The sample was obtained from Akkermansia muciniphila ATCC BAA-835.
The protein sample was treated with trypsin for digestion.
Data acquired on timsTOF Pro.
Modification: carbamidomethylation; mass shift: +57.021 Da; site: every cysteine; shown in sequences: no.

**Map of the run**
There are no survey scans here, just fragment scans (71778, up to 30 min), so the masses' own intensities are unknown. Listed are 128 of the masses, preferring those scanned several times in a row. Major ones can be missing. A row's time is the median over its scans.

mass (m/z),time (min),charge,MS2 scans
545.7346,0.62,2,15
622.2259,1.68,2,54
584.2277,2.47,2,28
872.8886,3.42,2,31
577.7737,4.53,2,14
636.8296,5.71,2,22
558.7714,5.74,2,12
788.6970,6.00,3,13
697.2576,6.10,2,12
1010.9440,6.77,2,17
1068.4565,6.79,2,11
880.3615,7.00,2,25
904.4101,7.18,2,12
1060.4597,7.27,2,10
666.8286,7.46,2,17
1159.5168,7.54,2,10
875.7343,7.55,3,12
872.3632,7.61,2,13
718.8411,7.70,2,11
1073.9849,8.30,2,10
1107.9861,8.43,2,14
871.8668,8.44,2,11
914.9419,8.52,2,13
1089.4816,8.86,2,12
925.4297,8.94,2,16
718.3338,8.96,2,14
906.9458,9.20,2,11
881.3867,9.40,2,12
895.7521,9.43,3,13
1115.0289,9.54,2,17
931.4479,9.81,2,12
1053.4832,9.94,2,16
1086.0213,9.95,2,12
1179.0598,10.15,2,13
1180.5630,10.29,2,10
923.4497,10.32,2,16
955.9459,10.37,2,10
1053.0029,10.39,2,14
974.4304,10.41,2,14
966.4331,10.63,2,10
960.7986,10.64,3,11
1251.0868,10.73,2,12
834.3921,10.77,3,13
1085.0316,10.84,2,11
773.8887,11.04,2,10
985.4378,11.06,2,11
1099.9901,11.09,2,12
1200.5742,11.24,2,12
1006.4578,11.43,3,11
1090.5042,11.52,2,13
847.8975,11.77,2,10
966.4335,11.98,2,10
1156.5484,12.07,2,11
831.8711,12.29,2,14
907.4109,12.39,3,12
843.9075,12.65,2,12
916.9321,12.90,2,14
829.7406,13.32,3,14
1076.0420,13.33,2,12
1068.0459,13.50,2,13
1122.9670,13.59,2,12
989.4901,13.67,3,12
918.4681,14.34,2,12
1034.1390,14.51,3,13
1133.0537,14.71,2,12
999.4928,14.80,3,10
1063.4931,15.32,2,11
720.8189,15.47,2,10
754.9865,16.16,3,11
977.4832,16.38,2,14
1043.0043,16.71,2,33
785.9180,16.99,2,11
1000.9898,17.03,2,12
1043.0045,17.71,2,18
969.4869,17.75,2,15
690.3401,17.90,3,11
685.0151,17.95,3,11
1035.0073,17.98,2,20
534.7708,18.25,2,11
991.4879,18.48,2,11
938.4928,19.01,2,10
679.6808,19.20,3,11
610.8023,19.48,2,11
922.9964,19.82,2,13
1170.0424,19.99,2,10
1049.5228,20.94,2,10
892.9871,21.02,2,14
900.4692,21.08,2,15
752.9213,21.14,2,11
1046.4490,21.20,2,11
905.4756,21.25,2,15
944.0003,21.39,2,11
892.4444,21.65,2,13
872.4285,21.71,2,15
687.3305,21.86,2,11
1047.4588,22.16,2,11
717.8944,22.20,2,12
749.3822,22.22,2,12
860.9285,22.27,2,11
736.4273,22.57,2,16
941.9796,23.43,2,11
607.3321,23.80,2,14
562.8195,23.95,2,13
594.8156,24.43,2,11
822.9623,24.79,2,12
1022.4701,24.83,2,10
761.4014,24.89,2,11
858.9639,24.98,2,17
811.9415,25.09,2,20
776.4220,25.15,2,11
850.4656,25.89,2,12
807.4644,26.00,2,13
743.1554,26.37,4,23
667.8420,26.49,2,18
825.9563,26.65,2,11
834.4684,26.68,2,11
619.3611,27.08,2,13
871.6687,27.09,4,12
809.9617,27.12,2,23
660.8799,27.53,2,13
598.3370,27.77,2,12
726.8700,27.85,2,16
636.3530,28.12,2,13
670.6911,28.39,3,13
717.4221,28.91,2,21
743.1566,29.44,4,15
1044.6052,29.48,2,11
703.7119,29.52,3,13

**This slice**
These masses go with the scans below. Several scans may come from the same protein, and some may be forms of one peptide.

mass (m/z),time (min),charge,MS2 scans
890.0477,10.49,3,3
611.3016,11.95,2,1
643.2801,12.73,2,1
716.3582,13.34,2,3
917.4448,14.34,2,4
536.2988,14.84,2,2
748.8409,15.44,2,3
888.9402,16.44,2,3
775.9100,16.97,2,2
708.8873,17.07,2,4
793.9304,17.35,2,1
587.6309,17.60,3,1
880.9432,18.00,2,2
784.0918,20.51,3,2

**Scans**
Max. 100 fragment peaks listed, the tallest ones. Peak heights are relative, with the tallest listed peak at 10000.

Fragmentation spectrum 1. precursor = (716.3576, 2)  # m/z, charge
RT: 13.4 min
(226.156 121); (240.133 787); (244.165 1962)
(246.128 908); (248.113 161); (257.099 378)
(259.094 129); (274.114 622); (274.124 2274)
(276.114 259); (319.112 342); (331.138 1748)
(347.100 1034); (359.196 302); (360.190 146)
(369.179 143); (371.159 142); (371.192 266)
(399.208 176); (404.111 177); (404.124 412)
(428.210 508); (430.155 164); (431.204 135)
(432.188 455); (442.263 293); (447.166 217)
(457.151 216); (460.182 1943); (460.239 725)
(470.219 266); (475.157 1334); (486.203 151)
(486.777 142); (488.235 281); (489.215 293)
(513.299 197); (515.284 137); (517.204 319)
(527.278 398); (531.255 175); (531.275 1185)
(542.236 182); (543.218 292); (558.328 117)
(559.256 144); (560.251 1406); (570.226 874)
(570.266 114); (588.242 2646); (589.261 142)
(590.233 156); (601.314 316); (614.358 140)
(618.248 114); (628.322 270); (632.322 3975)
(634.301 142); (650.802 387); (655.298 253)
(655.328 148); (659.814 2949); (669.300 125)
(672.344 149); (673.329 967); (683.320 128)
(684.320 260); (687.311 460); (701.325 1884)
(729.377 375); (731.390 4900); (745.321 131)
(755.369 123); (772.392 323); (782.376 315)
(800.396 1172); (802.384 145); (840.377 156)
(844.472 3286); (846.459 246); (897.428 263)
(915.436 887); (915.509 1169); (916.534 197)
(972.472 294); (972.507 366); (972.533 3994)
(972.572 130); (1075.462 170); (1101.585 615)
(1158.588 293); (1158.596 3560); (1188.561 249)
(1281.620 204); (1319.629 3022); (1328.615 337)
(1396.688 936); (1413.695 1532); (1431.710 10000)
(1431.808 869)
First choice: LCGEGAIVTATDPK
Match confidence: 99%
Source protein: UDP-glucose 6-dehydrogenase (Amuc_1435, B2UKY4)
Annotation: 244.165 (y2+) | 359.196 (y3+) | 460.239 (y4+) | 531.275 (y5+) | 632.322 (y6+) | 731.390 (y7+) | 844.472 (y8+) | 915.509 (y9+) | 972.533 (y10+) | 1101.585 (y11+) | 1158.596 (y12+) | 659.814 (y13++) | 274.124 (b2+) | 331.138 (b3+) | 460.182 (b4+) | 517.204 (b5+) | 588.242 (b6+) | 701.325 (b7+) | 800.396 (b8+) | 972.472 (b10+) | 1188.561 (b12+) | 226.156 (y2-H2O+) | 650.802 (y13-H2O++) | 570.226 (b6-H2O+) | 683.320 (b7-H2O+) | 782.376 (b8-H2O+) | 246.128 (a2+) | 432.188 (a4+) | 560.251 (a6+) | 673.329 (a7+) | 1431.710 (precursor+) | 347.100 (int CGE) | 371.192 (int EGAI) | 404.124 (int CGEG)

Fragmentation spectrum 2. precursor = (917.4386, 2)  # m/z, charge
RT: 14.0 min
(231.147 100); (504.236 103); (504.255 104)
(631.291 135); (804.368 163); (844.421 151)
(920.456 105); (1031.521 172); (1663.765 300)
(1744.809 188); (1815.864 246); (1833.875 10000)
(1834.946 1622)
First choice: AVGFEYHSVGRPSVEEA
Match confidence: 90%
Source protein: UDP-glucose 6-dehydrogenase (Amuc_1435, B2UKY4)
Annotation: 631.291 (y6+) | 844.421 (y8+) | 1663.765 (y15+) | 504.236 (b5+) | 804.368 (b7+) | 1744.809 (b16+) | 1833.875 (precursor+)

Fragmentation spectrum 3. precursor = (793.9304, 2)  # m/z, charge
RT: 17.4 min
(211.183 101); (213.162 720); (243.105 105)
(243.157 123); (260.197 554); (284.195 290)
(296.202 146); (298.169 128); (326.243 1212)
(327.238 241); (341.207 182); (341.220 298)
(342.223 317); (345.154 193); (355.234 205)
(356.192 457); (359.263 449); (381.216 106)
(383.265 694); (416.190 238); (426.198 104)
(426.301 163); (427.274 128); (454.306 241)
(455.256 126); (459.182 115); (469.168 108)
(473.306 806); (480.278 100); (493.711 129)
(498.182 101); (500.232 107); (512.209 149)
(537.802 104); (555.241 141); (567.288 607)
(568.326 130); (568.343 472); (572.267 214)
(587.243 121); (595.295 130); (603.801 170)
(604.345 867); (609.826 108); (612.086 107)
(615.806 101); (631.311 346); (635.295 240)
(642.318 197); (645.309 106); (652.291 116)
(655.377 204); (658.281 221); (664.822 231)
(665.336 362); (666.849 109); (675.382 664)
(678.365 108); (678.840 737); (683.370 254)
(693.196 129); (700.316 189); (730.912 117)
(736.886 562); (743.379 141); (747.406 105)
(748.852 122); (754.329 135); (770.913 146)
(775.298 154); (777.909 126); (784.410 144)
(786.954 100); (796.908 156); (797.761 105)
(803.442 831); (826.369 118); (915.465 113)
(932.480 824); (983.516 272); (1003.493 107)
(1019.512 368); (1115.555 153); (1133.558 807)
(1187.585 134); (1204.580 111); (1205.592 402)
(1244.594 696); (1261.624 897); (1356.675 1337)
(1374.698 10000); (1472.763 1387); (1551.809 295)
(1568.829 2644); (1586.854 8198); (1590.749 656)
First choice: IVIGANSEQAMNVIK
Match confidence: 99%
Source protein: UDP-glucose 6-dehydrogenase (Amuc_1435, B2UKY4)
Annotation: 260.197 (y2+) | 359.263 (y3+) | 473.306 (y4+) | 604.345 (y5+) | 675.382 (y6+) | 803.442 (y7+) | 932.480 (y8+) | 1019.512 (y9+) | 1133.558 (y10+) | 567.288 (y10++) | 1204.580 (y11+) | 1261.624 (y12+) | 631.311 (y12++) | 1374.698 (y13+) | 213.162 (b2+) | 326.243 (b3+) | 383.265 (b4+) | 454.306 (b5+) | 568.343 (b6+) | 655.377 (b7+) | 784.410 (b8+) | 983.516 (b10+) | 915.465 (y8-NH3+) | 1115.555 (y10-H2O+) | 1187.585 (y11-NH3+) | 1244.594 (y12-NH3+) | 1356.675 (y13-H2O+) | 678.840 (y13-H2O++) | 1586.854 (precursor+) | 356.192 (int IGAN) | 459.182 (int NSEQ)

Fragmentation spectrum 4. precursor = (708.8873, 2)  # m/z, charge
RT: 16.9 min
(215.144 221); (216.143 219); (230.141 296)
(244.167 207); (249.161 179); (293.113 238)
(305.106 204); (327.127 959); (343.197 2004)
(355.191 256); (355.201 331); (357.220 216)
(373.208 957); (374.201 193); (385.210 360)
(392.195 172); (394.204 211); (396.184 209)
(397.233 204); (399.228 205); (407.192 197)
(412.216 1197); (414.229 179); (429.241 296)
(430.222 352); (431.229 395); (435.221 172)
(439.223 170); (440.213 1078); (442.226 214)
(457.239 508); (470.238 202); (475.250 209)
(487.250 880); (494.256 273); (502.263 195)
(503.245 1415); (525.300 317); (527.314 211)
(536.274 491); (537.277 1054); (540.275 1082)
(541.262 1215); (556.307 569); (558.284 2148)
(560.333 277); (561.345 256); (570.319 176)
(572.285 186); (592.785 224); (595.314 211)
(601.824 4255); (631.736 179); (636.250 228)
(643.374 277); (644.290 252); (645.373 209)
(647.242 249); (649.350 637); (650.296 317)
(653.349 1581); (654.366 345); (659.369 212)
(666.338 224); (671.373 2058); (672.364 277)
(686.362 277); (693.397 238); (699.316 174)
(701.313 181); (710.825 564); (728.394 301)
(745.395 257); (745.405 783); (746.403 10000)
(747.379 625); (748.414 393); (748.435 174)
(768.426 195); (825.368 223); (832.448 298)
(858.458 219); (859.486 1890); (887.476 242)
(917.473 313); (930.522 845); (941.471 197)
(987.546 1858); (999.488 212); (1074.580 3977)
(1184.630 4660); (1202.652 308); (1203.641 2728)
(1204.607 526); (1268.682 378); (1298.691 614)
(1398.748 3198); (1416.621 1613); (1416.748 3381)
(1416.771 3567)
First choice: TLQSGAIPIYEPK
Match confidence: 99%
Source protein: UDP-glucose 6-dehydrogenase (Amuc_1435, B2UKY4)
Annotation: 244.167 (y2+) | 373.208 (y3+) | 536.274 (y4+) | 649.350 (y5+) | 746.403 (y6+) | 859.486 (y7+) | 930.522 (y8+) | 987.546 (y9+) | 1074.580 (y10+) | 1202.652 (y11+) | 601.824 (y11++) | 343.197 (b3+) | 430.222 (b4+) | 487.250 (b5+) | 558.284 (b6+) | 671.373 (b7+) | 768.426 (b8+) | 355.201 (y3-H2O+) | 728.394 (y6-H2O+) | 1184.630 (y11-H2O+) | 1298.691 (y12-NH3+) | 412.216 (b4-H2O+) | 540.275 (b6-H2O+) | 541.262 (b6-NH3+) | 653.349 (b7-H2O+) | 643.374 (a7+) | 1416.771 (precursor+) | 293.113 (int YE)

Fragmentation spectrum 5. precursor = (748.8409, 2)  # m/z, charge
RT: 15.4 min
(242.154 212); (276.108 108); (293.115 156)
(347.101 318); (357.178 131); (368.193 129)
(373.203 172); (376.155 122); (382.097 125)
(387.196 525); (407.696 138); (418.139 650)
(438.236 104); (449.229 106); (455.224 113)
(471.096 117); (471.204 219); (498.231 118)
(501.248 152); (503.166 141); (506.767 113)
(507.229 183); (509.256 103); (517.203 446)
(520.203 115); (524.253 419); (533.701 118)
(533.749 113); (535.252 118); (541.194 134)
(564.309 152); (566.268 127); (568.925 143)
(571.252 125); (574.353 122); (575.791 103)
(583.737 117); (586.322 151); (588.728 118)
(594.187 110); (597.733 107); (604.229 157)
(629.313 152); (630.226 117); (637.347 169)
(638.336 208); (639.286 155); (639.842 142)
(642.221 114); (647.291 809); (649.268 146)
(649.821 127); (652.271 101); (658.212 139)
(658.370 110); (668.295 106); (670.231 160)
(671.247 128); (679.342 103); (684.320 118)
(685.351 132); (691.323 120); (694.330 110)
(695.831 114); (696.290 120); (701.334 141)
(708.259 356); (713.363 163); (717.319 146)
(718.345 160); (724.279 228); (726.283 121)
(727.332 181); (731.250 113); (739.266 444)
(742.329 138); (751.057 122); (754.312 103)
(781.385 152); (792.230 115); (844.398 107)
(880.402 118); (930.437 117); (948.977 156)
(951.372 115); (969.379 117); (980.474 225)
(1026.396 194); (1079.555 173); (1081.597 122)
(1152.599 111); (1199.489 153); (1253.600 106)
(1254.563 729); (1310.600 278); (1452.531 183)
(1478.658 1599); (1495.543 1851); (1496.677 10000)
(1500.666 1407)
First choice: EGCAVDDLLHPDR
Match confidence: 90%
Source protein: UDP-glucose 6-dehydrogenase (Amuc_1435, B2UKY4)
Annotation: 387.196 (y3+) | 524.253 (y4+) | 637.347 (y5+) | 980.474 (y8+) | 1079.555 (y9+) | 575.791 (y10++) | 1310.600 (y11+) | 684.320 (y12++) | 347.101 (b3+) | 418.139 (b4+) | 517.203 (b5+) | 507.229 (y4-NH3+) | 647.291 (y11-NH3++) | 1496.677 (precursor+)

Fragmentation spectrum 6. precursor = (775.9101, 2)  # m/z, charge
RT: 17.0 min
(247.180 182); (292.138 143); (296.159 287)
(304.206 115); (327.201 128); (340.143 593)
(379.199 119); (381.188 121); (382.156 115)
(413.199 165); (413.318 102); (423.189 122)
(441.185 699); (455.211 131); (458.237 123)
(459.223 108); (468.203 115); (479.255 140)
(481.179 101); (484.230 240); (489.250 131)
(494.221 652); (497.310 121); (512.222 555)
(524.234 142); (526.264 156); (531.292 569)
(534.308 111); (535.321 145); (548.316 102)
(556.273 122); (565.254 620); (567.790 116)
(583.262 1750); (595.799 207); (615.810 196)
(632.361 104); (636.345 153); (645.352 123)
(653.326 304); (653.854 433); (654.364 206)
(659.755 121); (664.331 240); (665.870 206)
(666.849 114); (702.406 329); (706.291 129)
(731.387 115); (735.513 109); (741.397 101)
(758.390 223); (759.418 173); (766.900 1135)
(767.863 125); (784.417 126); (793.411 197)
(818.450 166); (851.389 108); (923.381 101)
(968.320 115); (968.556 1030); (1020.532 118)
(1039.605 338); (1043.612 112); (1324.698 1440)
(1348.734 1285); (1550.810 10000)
First choice: AMHTAAPILNPMGVK
Match confidence: 99%
Source protein: UDP-glucose 6-dehydrogenase (Amuc_1435, B2UKY4)
Annotation: 531.292 (y5+) | 968.556 (y9+) | 1039.605 (y10+) | 1348.734 (y13+) | 340.143 (b3+) | 441.185 (b4+) | 512.222 (b5+) | 583.262 (b6+) | 793.411 (b8+) | 1020.532 (b10+) | 653.326 (b13++) | 741.397 (y7-NH3+) | 665.870 (y13-H2O++) | 731.387 (y14-H2O++) | 423.189 (b4-H2O+) | 494.221 (b5-H2O+) | 565.254 (b6-H2O+) | 615.810 (b12-H2O++) | 484.230 (a5+) | 766.900 (precursor-H2O++) | 1550.810 (precursor+) | 381.188 (int HTAA) | 535.321 (int PILNP)

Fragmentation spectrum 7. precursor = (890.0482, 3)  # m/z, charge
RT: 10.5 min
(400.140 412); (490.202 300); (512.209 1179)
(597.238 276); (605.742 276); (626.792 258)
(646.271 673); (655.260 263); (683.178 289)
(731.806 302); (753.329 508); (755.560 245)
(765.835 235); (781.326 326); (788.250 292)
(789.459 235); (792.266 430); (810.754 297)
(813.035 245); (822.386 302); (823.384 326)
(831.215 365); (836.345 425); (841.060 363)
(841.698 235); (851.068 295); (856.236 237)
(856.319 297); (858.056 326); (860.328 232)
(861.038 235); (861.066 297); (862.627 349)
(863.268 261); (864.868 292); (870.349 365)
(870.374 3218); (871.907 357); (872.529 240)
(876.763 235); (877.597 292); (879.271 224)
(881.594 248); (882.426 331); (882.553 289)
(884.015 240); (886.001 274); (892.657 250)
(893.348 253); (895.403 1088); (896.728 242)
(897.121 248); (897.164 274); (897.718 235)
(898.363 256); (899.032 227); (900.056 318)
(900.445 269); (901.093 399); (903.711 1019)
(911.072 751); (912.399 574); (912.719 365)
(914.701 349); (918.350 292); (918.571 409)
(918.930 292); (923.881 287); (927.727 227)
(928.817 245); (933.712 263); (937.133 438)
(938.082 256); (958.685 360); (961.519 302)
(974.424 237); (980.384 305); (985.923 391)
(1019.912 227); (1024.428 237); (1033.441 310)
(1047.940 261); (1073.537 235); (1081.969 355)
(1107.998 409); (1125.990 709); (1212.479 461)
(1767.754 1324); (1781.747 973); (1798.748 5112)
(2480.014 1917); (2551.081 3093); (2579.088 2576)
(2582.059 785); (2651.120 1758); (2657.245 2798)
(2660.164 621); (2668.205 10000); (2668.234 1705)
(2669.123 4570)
First choice: unassigned

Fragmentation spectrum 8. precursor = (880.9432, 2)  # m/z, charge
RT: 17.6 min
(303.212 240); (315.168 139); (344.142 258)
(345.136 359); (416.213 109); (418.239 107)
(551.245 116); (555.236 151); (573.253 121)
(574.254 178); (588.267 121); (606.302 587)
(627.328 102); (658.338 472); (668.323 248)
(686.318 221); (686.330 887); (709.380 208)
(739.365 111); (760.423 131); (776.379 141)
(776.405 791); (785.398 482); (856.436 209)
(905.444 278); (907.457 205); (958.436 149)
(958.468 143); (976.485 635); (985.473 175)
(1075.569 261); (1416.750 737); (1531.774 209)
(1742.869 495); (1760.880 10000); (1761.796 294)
First choice: TGADVELVAEGIGMDKR
Match confidence: 99%
Source protein: UDP-glucose 6-dehydrogenase (Amuc_1435, B2UKY4)
Annotation: 303.212 (y2+) | 418.239 (y3+) | 606.302 (y5+) | 776.405 (y7+) | 905.444 (y8+) | 976.485 (y9+) | 1075.569 (y10+) | 1416.750 (y13+) | 1531.774 (y14+) | 345.136 (b4+) | 573.253 (b6+) | 686.330 (b7+) | 785.398 (b8+) | 856.436 (b9+) | 985.473 (b10+) | 958.468 (y9-H2O+) | 555.236 (b6-H2O+) | 668.323 (b7-H2O+) | 658.338 (a7+) | 1760.880 (precursor+) | 344.142 (int DVE)

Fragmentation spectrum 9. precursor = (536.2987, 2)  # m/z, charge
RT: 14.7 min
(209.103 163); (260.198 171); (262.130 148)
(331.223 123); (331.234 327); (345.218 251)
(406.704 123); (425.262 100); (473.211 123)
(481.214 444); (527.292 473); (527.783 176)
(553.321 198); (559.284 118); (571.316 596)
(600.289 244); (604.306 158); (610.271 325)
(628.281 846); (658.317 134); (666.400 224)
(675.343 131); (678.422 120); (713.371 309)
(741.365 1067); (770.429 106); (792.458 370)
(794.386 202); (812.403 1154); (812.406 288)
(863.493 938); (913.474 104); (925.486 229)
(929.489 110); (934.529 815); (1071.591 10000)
First choice: HAANSFLALK
Match confidence: 99%
Source protein: UDP-glucose 6-dehydrogenase (Amuc_1435, B2UKY4)
Annotation: 260.198 (y2+) | 331.234 (y3+) | 678.422 (y6+) | 792.458 (y7+) | 863.493 (y8+) | 934.529 (y9+) | 209.103 (b2+) | 481.214 (b5+) | 628.281 (b6+) | 741.365 (b7+) | 812.406 (b8+) | 406.704 (b8++) | 925.486 (b9+) | 262.130 (b3-H2O+) | 610.271 (b6-H2O+) | 794.386 (b8-H2O+) | 600.289 (a6+) | 713.371 (a7+) | 527.292 (precursor-H2O++) | 527.783 (precursor-NH3++) | 1071.591 (precursor+)

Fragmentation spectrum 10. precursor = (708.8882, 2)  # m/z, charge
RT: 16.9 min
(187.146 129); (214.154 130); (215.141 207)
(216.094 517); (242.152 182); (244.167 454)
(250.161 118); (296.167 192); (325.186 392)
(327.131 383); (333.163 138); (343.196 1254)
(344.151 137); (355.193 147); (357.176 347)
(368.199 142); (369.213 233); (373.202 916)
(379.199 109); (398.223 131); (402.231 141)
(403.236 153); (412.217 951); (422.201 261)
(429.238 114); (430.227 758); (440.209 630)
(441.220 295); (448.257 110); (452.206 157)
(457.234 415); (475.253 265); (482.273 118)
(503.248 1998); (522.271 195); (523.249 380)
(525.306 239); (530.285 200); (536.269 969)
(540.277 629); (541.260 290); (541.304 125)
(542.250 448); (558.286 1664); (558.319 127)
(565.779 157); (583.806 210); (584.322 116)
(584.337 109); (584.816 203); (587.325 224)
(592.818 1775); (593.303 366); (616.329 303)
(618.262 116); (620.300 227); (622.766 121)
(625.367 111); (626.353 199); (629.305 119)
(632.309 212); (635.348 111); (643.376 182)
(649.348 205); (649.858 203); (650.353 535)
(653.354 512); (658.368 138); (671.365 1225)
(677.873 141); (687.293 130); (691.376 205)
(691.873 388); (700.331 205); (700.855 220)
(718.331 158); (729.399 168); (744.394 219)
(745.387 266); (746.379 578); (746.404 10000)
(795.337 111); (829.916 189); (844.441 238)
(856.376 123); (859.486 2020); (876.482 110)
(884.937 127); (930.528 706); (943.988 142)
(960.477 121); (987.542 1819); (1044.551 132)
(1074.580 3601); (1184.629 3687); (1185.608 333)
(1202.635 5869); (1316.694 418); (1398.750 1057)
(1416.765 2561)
Same precursor as scan 4 and at about the same time. The peaks in common include that scan's y4+, y5+, y6+, y7+, y8+, y9+, y10+ and y11+.
First choice: TLQSGAIPIYEPK
Match confidence: 99%
Source protein: UDP-glucose 6-dehydrogenase (Amuc_1435, B2UKY4)
Annotation: 244.167 (y2+) | 373.202 (y3+) | 536.269 (y4+) | 649.348 (y5+) | 746.404 (y6+) | 859.486 (y7+) | 930.528 (y8+) | 987.542 (y9+) | 1074.580 (y10+) | 1202.635 (y11+) | 658.368 (y12++) | 215.141 (b2+) | 343.196 (b3+) | 430.227 (b4+) | 558.286 (b6+) | 671.365 (b7+) | 355.193 (y3-H2O+) | 1184.629 (y11-H2O+) | 1185.608 (y11-NH3+) | 592.818 (y11-H2O++) | 593.303 (y11-NH3++) | 649.858 (y12-NH3++) | 325.186 (b3-H2O+) | 412.217 (b4-H2O+) | 540.277 (b6-H2O+) | 541.260 (b6-NH3+) | 653.354 (b7-H2O+) | 187.146 (a2+) | 402.231 (a4+) | 643.376 (a7+) | 1416.765 (precursor+) | 503.248 (int PIYE)

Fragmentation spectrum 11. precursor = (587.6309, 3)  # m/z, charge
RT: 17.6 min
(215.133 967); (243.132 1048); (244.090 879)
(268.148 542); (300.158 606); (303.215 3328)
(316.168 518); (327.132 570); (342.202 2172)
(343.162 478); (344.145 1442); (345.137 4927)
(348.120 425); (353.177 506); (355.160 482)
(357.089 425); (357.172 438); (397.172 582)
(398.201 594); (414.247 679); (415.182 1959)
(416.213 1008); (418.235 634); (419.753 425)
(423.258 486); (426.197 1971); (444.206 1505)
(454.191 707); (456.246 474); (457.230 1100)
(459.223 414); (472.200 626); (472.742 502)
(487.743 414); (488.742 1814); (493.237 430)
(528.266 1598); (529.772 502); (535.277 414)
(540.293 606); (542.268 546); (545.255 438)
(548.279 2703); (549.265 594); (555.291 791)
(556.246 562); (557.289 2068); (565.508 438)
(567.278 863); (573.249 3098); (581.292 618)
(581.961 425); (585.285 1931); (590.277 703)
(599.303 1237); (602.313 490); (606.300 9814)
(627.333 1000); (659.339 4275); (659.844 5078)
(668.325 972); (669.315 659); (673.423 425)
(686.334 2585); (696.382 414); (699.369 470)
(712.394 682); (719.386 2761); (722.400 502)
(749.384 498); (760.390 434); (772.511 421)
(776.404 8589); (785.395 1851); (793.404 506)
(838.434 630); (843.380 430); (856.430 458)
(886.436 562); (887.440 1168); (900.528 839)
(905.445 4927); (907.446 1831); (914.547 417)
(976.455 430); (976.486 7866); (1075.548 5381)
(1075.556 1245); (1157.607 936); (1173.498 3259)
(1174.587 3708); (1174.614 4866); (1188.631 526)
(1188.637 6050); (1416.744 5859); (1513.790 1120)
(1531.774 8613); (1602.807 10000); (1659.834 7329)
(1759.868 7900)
The same neutral mass as scan 8, in a different charge state and at about the same time. The peaks in common include that scan's y3+, y5+, y7+, y8+, y9+, y10+, y13+ and y14+.
First choice: TGADVELVAEGIGMDKR
Match confidence: 99%
Source protein: UDP-glucose 6-dehydrogenase (Amuc_1435, B2UKY4)
Annotation: 303.215 (y2+) | 418.235 (y3+) | 606.300 (y5+) | 719.386 (y6+) | 776.404 (y7+) | 905.445 (y8+) | 976.486 (y9+) | 488.742 (y9++) | 1075.556 (y10+) | 1188.637 (y11+) | 659.339 (y12++) | 1416.744 (y13+) | 1531.774 (y14+) | 1602.807 (y15+) | 1659.834 (y16+) | 345.137 (b4+) | 444.206 (b5+) | 573.249 (b6+) | 686.334 (b7+) | 785.395 (b8+) | 856.430 (b9+) | 887.440 (y8-H2O+) | 529.772 (y10-NH3++) | 793.404 (y15-NH3++) | 327.132 (b4-H2O+) | 426.197 (b5-H2O+) | 668.325 (b7-H2O+) | 838.434 (b9-H2O+) | 416.213 (a5+) | 545.255 (a6+) | 581.961 (precursor-NH3+++) | 243.132 (int EL) | 244.090 (int GAD) | 342.202 (int VEL) | 343.162 (int GADV) | 344.145 (int DVE) | 357.172 (int VAEG) | 415.182 (int ADVE) | 457.230 (int DVEL) | 659.844 (y12++ iso1)

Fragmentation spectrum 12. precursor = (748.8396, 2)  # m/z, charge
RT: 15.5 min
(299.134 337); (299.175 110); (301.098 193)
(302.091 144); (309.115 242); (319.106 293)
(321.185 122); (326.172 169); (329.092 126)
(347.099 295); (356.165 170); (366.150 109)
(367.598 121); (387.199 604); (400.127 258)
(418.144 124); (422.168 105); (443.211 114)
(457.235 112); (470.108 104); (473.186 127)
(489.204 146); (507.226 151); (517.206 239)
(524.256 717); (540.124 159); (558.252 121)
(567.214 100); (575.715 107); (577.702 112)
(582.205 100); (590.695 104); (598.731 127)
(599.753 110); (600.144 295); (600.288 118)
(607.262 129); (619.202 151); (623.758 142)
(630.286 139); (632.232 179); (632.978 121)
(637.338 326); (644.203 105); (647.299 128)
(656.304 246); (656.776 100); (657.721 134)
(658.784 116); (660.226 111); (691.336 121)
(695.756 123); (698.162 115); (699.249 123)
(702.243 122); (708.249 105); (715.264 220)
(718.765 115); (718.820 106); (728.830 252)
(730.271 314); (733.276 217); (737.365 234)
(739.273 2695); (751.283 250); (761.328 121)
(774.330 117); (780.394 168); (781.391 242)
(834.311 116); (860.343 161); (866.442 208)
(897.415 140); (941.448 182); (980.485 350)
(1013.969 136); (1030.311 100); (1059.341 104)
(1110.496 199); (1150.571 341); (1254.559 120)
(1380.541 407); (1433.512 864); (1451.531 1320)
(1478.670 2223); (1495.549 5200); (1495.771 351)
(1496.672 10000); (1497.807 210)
The same precursor as scan 5 and at about the same time. The peaks in common include scan 5's b3+, b4+, b5+, y3+, y4+, y5+ and y8+.
First choice: EGCAVDDLLHPDR
Match confidence: 90%
Source protein: UDP-glucose 6-dehydrogenase (Amuc_1435, B2UKY4)
Annotation: 387.199 (y3+) | 524.256 (y4+) | 637.338 (y5+) | 980.485 (y8+) | 1150.571 (y10+) | 347.099 (b3+) | 418.144 (b4+) | 517.206 (b5+) | 632.232 (b6+) | 860.343 (b8+) | 1110.496 (b10+) | 507.226 (y4-NH3+) | 647.299 (y11-NH3++) | 329.092 (b3-H2O+) | 400.127 (b4-H2O+) | 319.106 (a3+) | 1496.672 (precursor+)

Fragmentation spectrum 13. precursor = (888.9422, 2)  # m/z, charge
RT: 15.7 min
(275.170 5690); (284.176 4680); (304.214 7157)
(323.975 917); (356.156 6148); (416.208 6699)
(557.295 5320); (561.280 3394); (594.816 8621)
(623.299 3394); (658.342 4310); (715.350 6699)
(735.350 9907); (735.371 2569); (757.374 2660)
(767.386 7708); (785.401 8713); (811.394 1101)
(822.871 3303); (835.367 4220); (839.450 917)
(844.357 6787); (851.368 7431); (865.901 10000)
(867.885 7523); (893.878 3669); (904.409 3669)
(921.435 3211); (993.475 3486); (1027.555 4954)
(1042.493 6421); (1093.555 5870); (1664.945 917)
Against scan 11, the neutral mass is about 16.00 Da heavier. Recurring here: that scan's b8+. Shifted by that mass: that scan's y6+ to 735.371, y8+ to 921.435.
First choice: TGADVELVAEGIGM[+15.9949]DKR
Match confidence: 60%
Other candidates: something else (40%)
Source protein: UDP-glucose 6-dehydrogenase (Amuc_1435, B2UKY4), if the peptide is right
Annotation: 735.371 (y6+) | 921.435 (y8+) | 785.401 (b8+) | 1042.493 (b11+) | 904.409 (y8-NH3+) | 1027.555 (y10-CH4SO+) | 658.342 (y12-H2O++) | 767.386 (b8-H2O+)

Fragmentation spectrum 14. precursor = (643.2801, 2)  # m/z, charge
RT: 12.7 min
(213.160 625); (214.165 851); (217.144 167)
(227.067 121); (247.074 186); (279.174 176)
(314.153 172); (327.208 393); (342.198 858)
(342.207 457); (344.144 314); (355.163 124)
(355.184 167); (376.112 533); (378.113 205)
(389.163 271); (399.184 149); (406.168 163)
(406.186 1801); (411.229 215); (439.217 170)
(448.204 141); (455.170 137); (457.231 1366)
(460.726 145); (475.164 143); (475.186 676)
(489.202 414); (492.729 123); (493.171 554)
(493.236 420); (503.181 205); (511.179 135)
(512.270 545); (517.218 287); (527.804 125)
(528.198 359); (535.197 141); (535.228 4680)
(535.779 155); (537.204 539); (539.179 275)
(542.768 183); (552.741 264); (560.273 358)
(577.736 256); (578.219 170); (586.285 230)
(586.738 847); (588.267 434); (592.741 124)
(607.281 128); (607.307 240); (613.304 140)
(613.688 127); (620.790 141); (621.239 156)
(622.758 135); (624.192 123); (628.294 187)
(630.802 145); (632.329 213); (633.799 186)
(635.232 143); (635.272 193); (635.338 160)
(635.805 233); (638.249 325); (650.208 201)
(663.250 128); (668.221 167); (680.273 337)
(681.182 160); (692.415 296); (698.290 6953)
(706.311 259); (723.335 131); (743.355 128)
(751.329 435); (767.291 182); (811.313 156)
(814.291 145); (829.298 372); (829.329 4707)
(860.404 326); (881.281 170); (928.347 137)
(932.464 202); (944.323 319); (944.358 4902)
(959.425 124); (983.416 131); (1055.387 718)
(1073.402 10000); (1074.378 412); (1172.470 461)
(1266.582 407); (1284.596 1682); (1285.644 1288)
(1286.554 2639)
First choice: LVEDMYECAR
Match confidence: 99%
Source protein: UDP-glucose 6-dehydrogenase (Amuc_1435, B2UKY4)
Annotation: 406.186 (y3+) | 535.228 (y4+) | 698.290 (y5+) | 829.329 (y6+) | 944.358 (y7+) | 1073.402 (y8+) | 537.204 (y8++) | 1172.470 (y9+) | 586.738 (y9++) | 213.160 (b2+) | 342.198 (b3+) | 457.231 (b4+) | 588.267 (b5+) | 751.329 (b6+) | 389.163 (y3-NH3+) | 517.218 (y4-H2O+) | 680.273 (y5-H2O+) | 811.313 (y6-H2O+) | 406.168 (y6-H2O++) | 1055.387 (y8-H2O+) | 528.198 (y8-H2O++) | 577.736 (y9-H2O++) | 578.219 (y9-NH3++) | 439.217 (b4-H2O+) | 560.273 (a5+) | 723.335 (a6+) | 247.074 (int DM) | 344.144 (int VED) | 475.186 (int VEDM) | 539.179 (int EDMY)

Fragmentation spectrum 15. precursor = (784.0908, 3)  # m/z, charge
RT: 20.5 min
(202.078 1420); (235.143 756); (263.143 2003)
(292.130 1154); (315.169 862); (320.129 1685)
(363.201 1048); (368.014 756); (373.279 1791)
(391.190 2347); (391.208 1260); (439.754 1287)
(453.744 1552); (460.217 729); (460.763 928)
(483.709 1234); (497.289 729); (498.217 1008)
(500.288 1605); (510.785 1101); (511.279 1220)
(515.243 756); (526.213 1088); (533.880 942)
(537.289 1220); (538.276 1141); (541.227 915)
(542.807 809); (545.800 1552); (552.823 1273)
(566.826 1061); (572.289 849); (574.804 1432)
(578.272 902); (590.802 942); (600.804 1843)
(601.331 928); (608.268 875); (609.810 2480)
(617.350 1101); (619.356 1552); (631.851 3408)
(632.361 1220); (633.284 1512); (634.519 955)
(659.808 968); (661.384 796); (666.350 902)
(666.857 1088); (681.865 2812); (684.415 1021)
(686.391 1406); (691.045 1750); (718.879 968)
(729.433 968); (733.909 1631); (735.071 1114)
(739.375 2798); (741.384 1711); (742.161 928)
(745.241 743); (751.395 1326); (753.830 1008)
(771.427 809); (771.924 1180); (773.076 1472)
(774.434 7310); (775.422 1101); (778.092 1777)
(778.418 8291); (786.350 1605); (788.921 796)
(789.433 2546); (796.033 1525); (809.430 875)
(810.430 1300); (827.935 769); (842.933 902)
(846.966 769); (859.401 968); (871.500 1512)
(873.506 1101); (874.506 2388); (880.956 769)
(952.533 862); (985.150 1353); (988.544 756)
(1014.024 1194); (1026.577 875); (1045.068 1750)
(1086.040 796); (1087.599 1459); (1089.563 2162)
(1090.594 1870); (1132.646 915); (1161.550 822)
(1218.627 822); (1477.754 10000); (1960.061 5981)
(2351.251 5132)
First choice: VYQPIHAPILETDVNSAELIK
Match confidence: 99%
Source protein: UDP-glucose 6-dehydrogenase (Amuc_1435, B2UKY4)
Annotation: 373.279 (y3+) | 774.434 (y7+) | 873.506 (y8+) | 988.544 (y9+) | 1089.563 (y10+) | 1218.627 (y11+) | 609.810 (y11++) | 666.350 (y12++) | 771.427 (y14++) | 1960.061 (y18+) | 263.143 (b2+) | 391.190 (b3+) | 601.331 (b5+) | 809.430 (b7+) | 453.744 (b8++) | 1132.646 (b10+) | 566.826 (b10++) | 681.865 (b12++) | 1477.754 (b13+) | 739.375 (b13++) | 788.921 (b14++) | 600.804 (y11-H2O++) | 880.956 (b16-NH3++) | 235.143 (a2+) | 363.201 (a3+) | 778.092 (precursor-H2O+++) | 778.418 (precursor-NH3+++) | 292.130 (int YQ) | 666.857 (y12++ iso1) | 771.924 (y14++ iso1)

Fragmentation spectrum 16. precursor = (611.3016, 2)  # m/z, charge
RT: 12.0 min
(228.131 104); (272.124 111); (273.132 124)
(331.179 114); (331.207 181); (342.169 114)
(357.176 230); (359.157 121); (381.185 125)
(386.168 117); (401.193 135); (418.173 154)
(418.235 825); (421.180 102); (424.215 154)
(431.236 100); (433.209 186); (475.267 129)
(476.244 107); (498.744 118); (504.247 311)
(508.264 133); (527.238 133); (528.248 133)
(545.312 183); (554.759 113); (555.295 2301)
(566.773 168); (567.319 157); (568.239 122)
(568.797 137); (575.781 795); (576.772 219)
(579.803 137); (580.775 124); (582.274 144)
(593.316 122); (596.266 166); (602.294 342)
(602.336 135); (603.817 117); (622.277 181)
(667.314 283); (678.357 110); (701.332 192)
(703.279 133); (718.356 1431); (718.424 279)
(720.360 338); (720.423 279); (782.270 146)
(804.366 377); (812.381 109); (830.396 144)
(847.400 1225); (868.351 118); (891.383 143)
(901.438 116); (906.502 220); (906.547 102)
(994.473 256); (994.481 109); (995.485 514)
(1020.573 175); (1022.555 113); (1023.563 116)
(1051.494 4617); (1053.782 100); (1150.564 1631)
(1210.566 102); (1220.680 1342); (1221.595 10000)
Relative to scan 2, the neutral mass is about 612.27 Da lighter. Shared peaks include scan 2's b5+ and b7+. Moved by the same mass: that scan's y15+ to 1051.494 (y9+ here).
First choice: AVGFEYHSVGR
Match confidence: 99%
Source protein: UDP-glucose 6-dehydrogenase (Amuc_1435, B2UKY4)
Annotation: 331.207 (y3+) | 418.235 (y4+) | 555.295 (y5+) | 718.356 (y6+) | 847.400 (y7+) | 994.473 (y8+) | 1051.494 (y9+) | 1150.564 (y10+) | 575.781 (y10++) | 228.131 (b3+) | 504.247 (b5+) | 667.314 (b6+) | 804.366 (b7+) | 891.383 (b8+) | 701.332 (y6-NH3+) | 566.773 (y10-H2O++) | 602.294 (precursor-H2O++) | 1221.595 (precursor+) | 381.185 (int HSVG) | 433.209 (int VGFE)

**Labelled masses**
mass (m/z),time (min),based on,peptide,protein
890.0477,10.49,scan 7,no label,-
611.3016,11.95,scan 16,AVGFEYHSVGR,UDP-glucose 6-dehydrogenase (B2UKY4)
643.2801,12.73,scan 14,LVEDMYECAR,UDP-glucose 6-dehydrogenase (B2UKY4)
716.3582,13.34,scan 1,LCGEGAIVTATDPK,UDP-glucose 6-dehydrogenase (B2UKY4)
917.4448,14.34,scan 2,AVGFEYHSVGRPSVEEA,UDP-glucose 6-dehydrogenase (B2UKY4)
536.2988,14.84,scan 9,HAANSFLALK,UDP-glucose 6-dehydrogenase (B2UKY4)
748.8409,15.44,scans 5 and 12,EGCAVDDLLHPDR,UDP-glucose 6-dehydrogenase (B2UKY4)
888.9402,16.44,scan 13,TGADVELVAEGIGM[+15.9949]DKR (uncertain),"UDP-glucose 6-dehydrogenase (B2UKY4), if the peptide is right"
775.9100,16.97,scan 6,AMHTAAPILNPMGVK,UDP-glucose 6-dehydrogenase (B2UKY4)
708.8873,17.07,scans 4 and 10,TLQSGAIPIYEPK,UDP-glucose 6-dehydrogenase (B2UKY4)
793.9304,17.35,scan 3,IVIGANSEQAMNVIK,UDP-glucose 6-dehydrogenase (B2UKY4)
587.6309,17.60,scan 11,TGADVELVAEGIGMDKR,UDP-glucose 6-dehydrogenase (B2UKY4)
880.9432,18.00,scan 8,TGADVELVAEGIGMDKR,UDP-glucose 6-dehydrogenase (B2UKY4)
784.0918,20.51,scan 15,VYQPIHAPILETDVNSAELIK,UDP-glucose 6-dehydrogenase (B2UKY4)

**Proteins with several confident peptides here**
- Scans 1, 2, 3, 4, 5, 6, 8, 9, 10, 11, 12, 14, 15 and 16: 11 peptides of UDP-glucose 6-dehydrogenase (Amuc_1435, B2UKY4). These scans cover residues 38-50, 158-185, 187-217, 231-247, 341-379 and 424-440 of its 440 residues. Scan 13 may belong here too.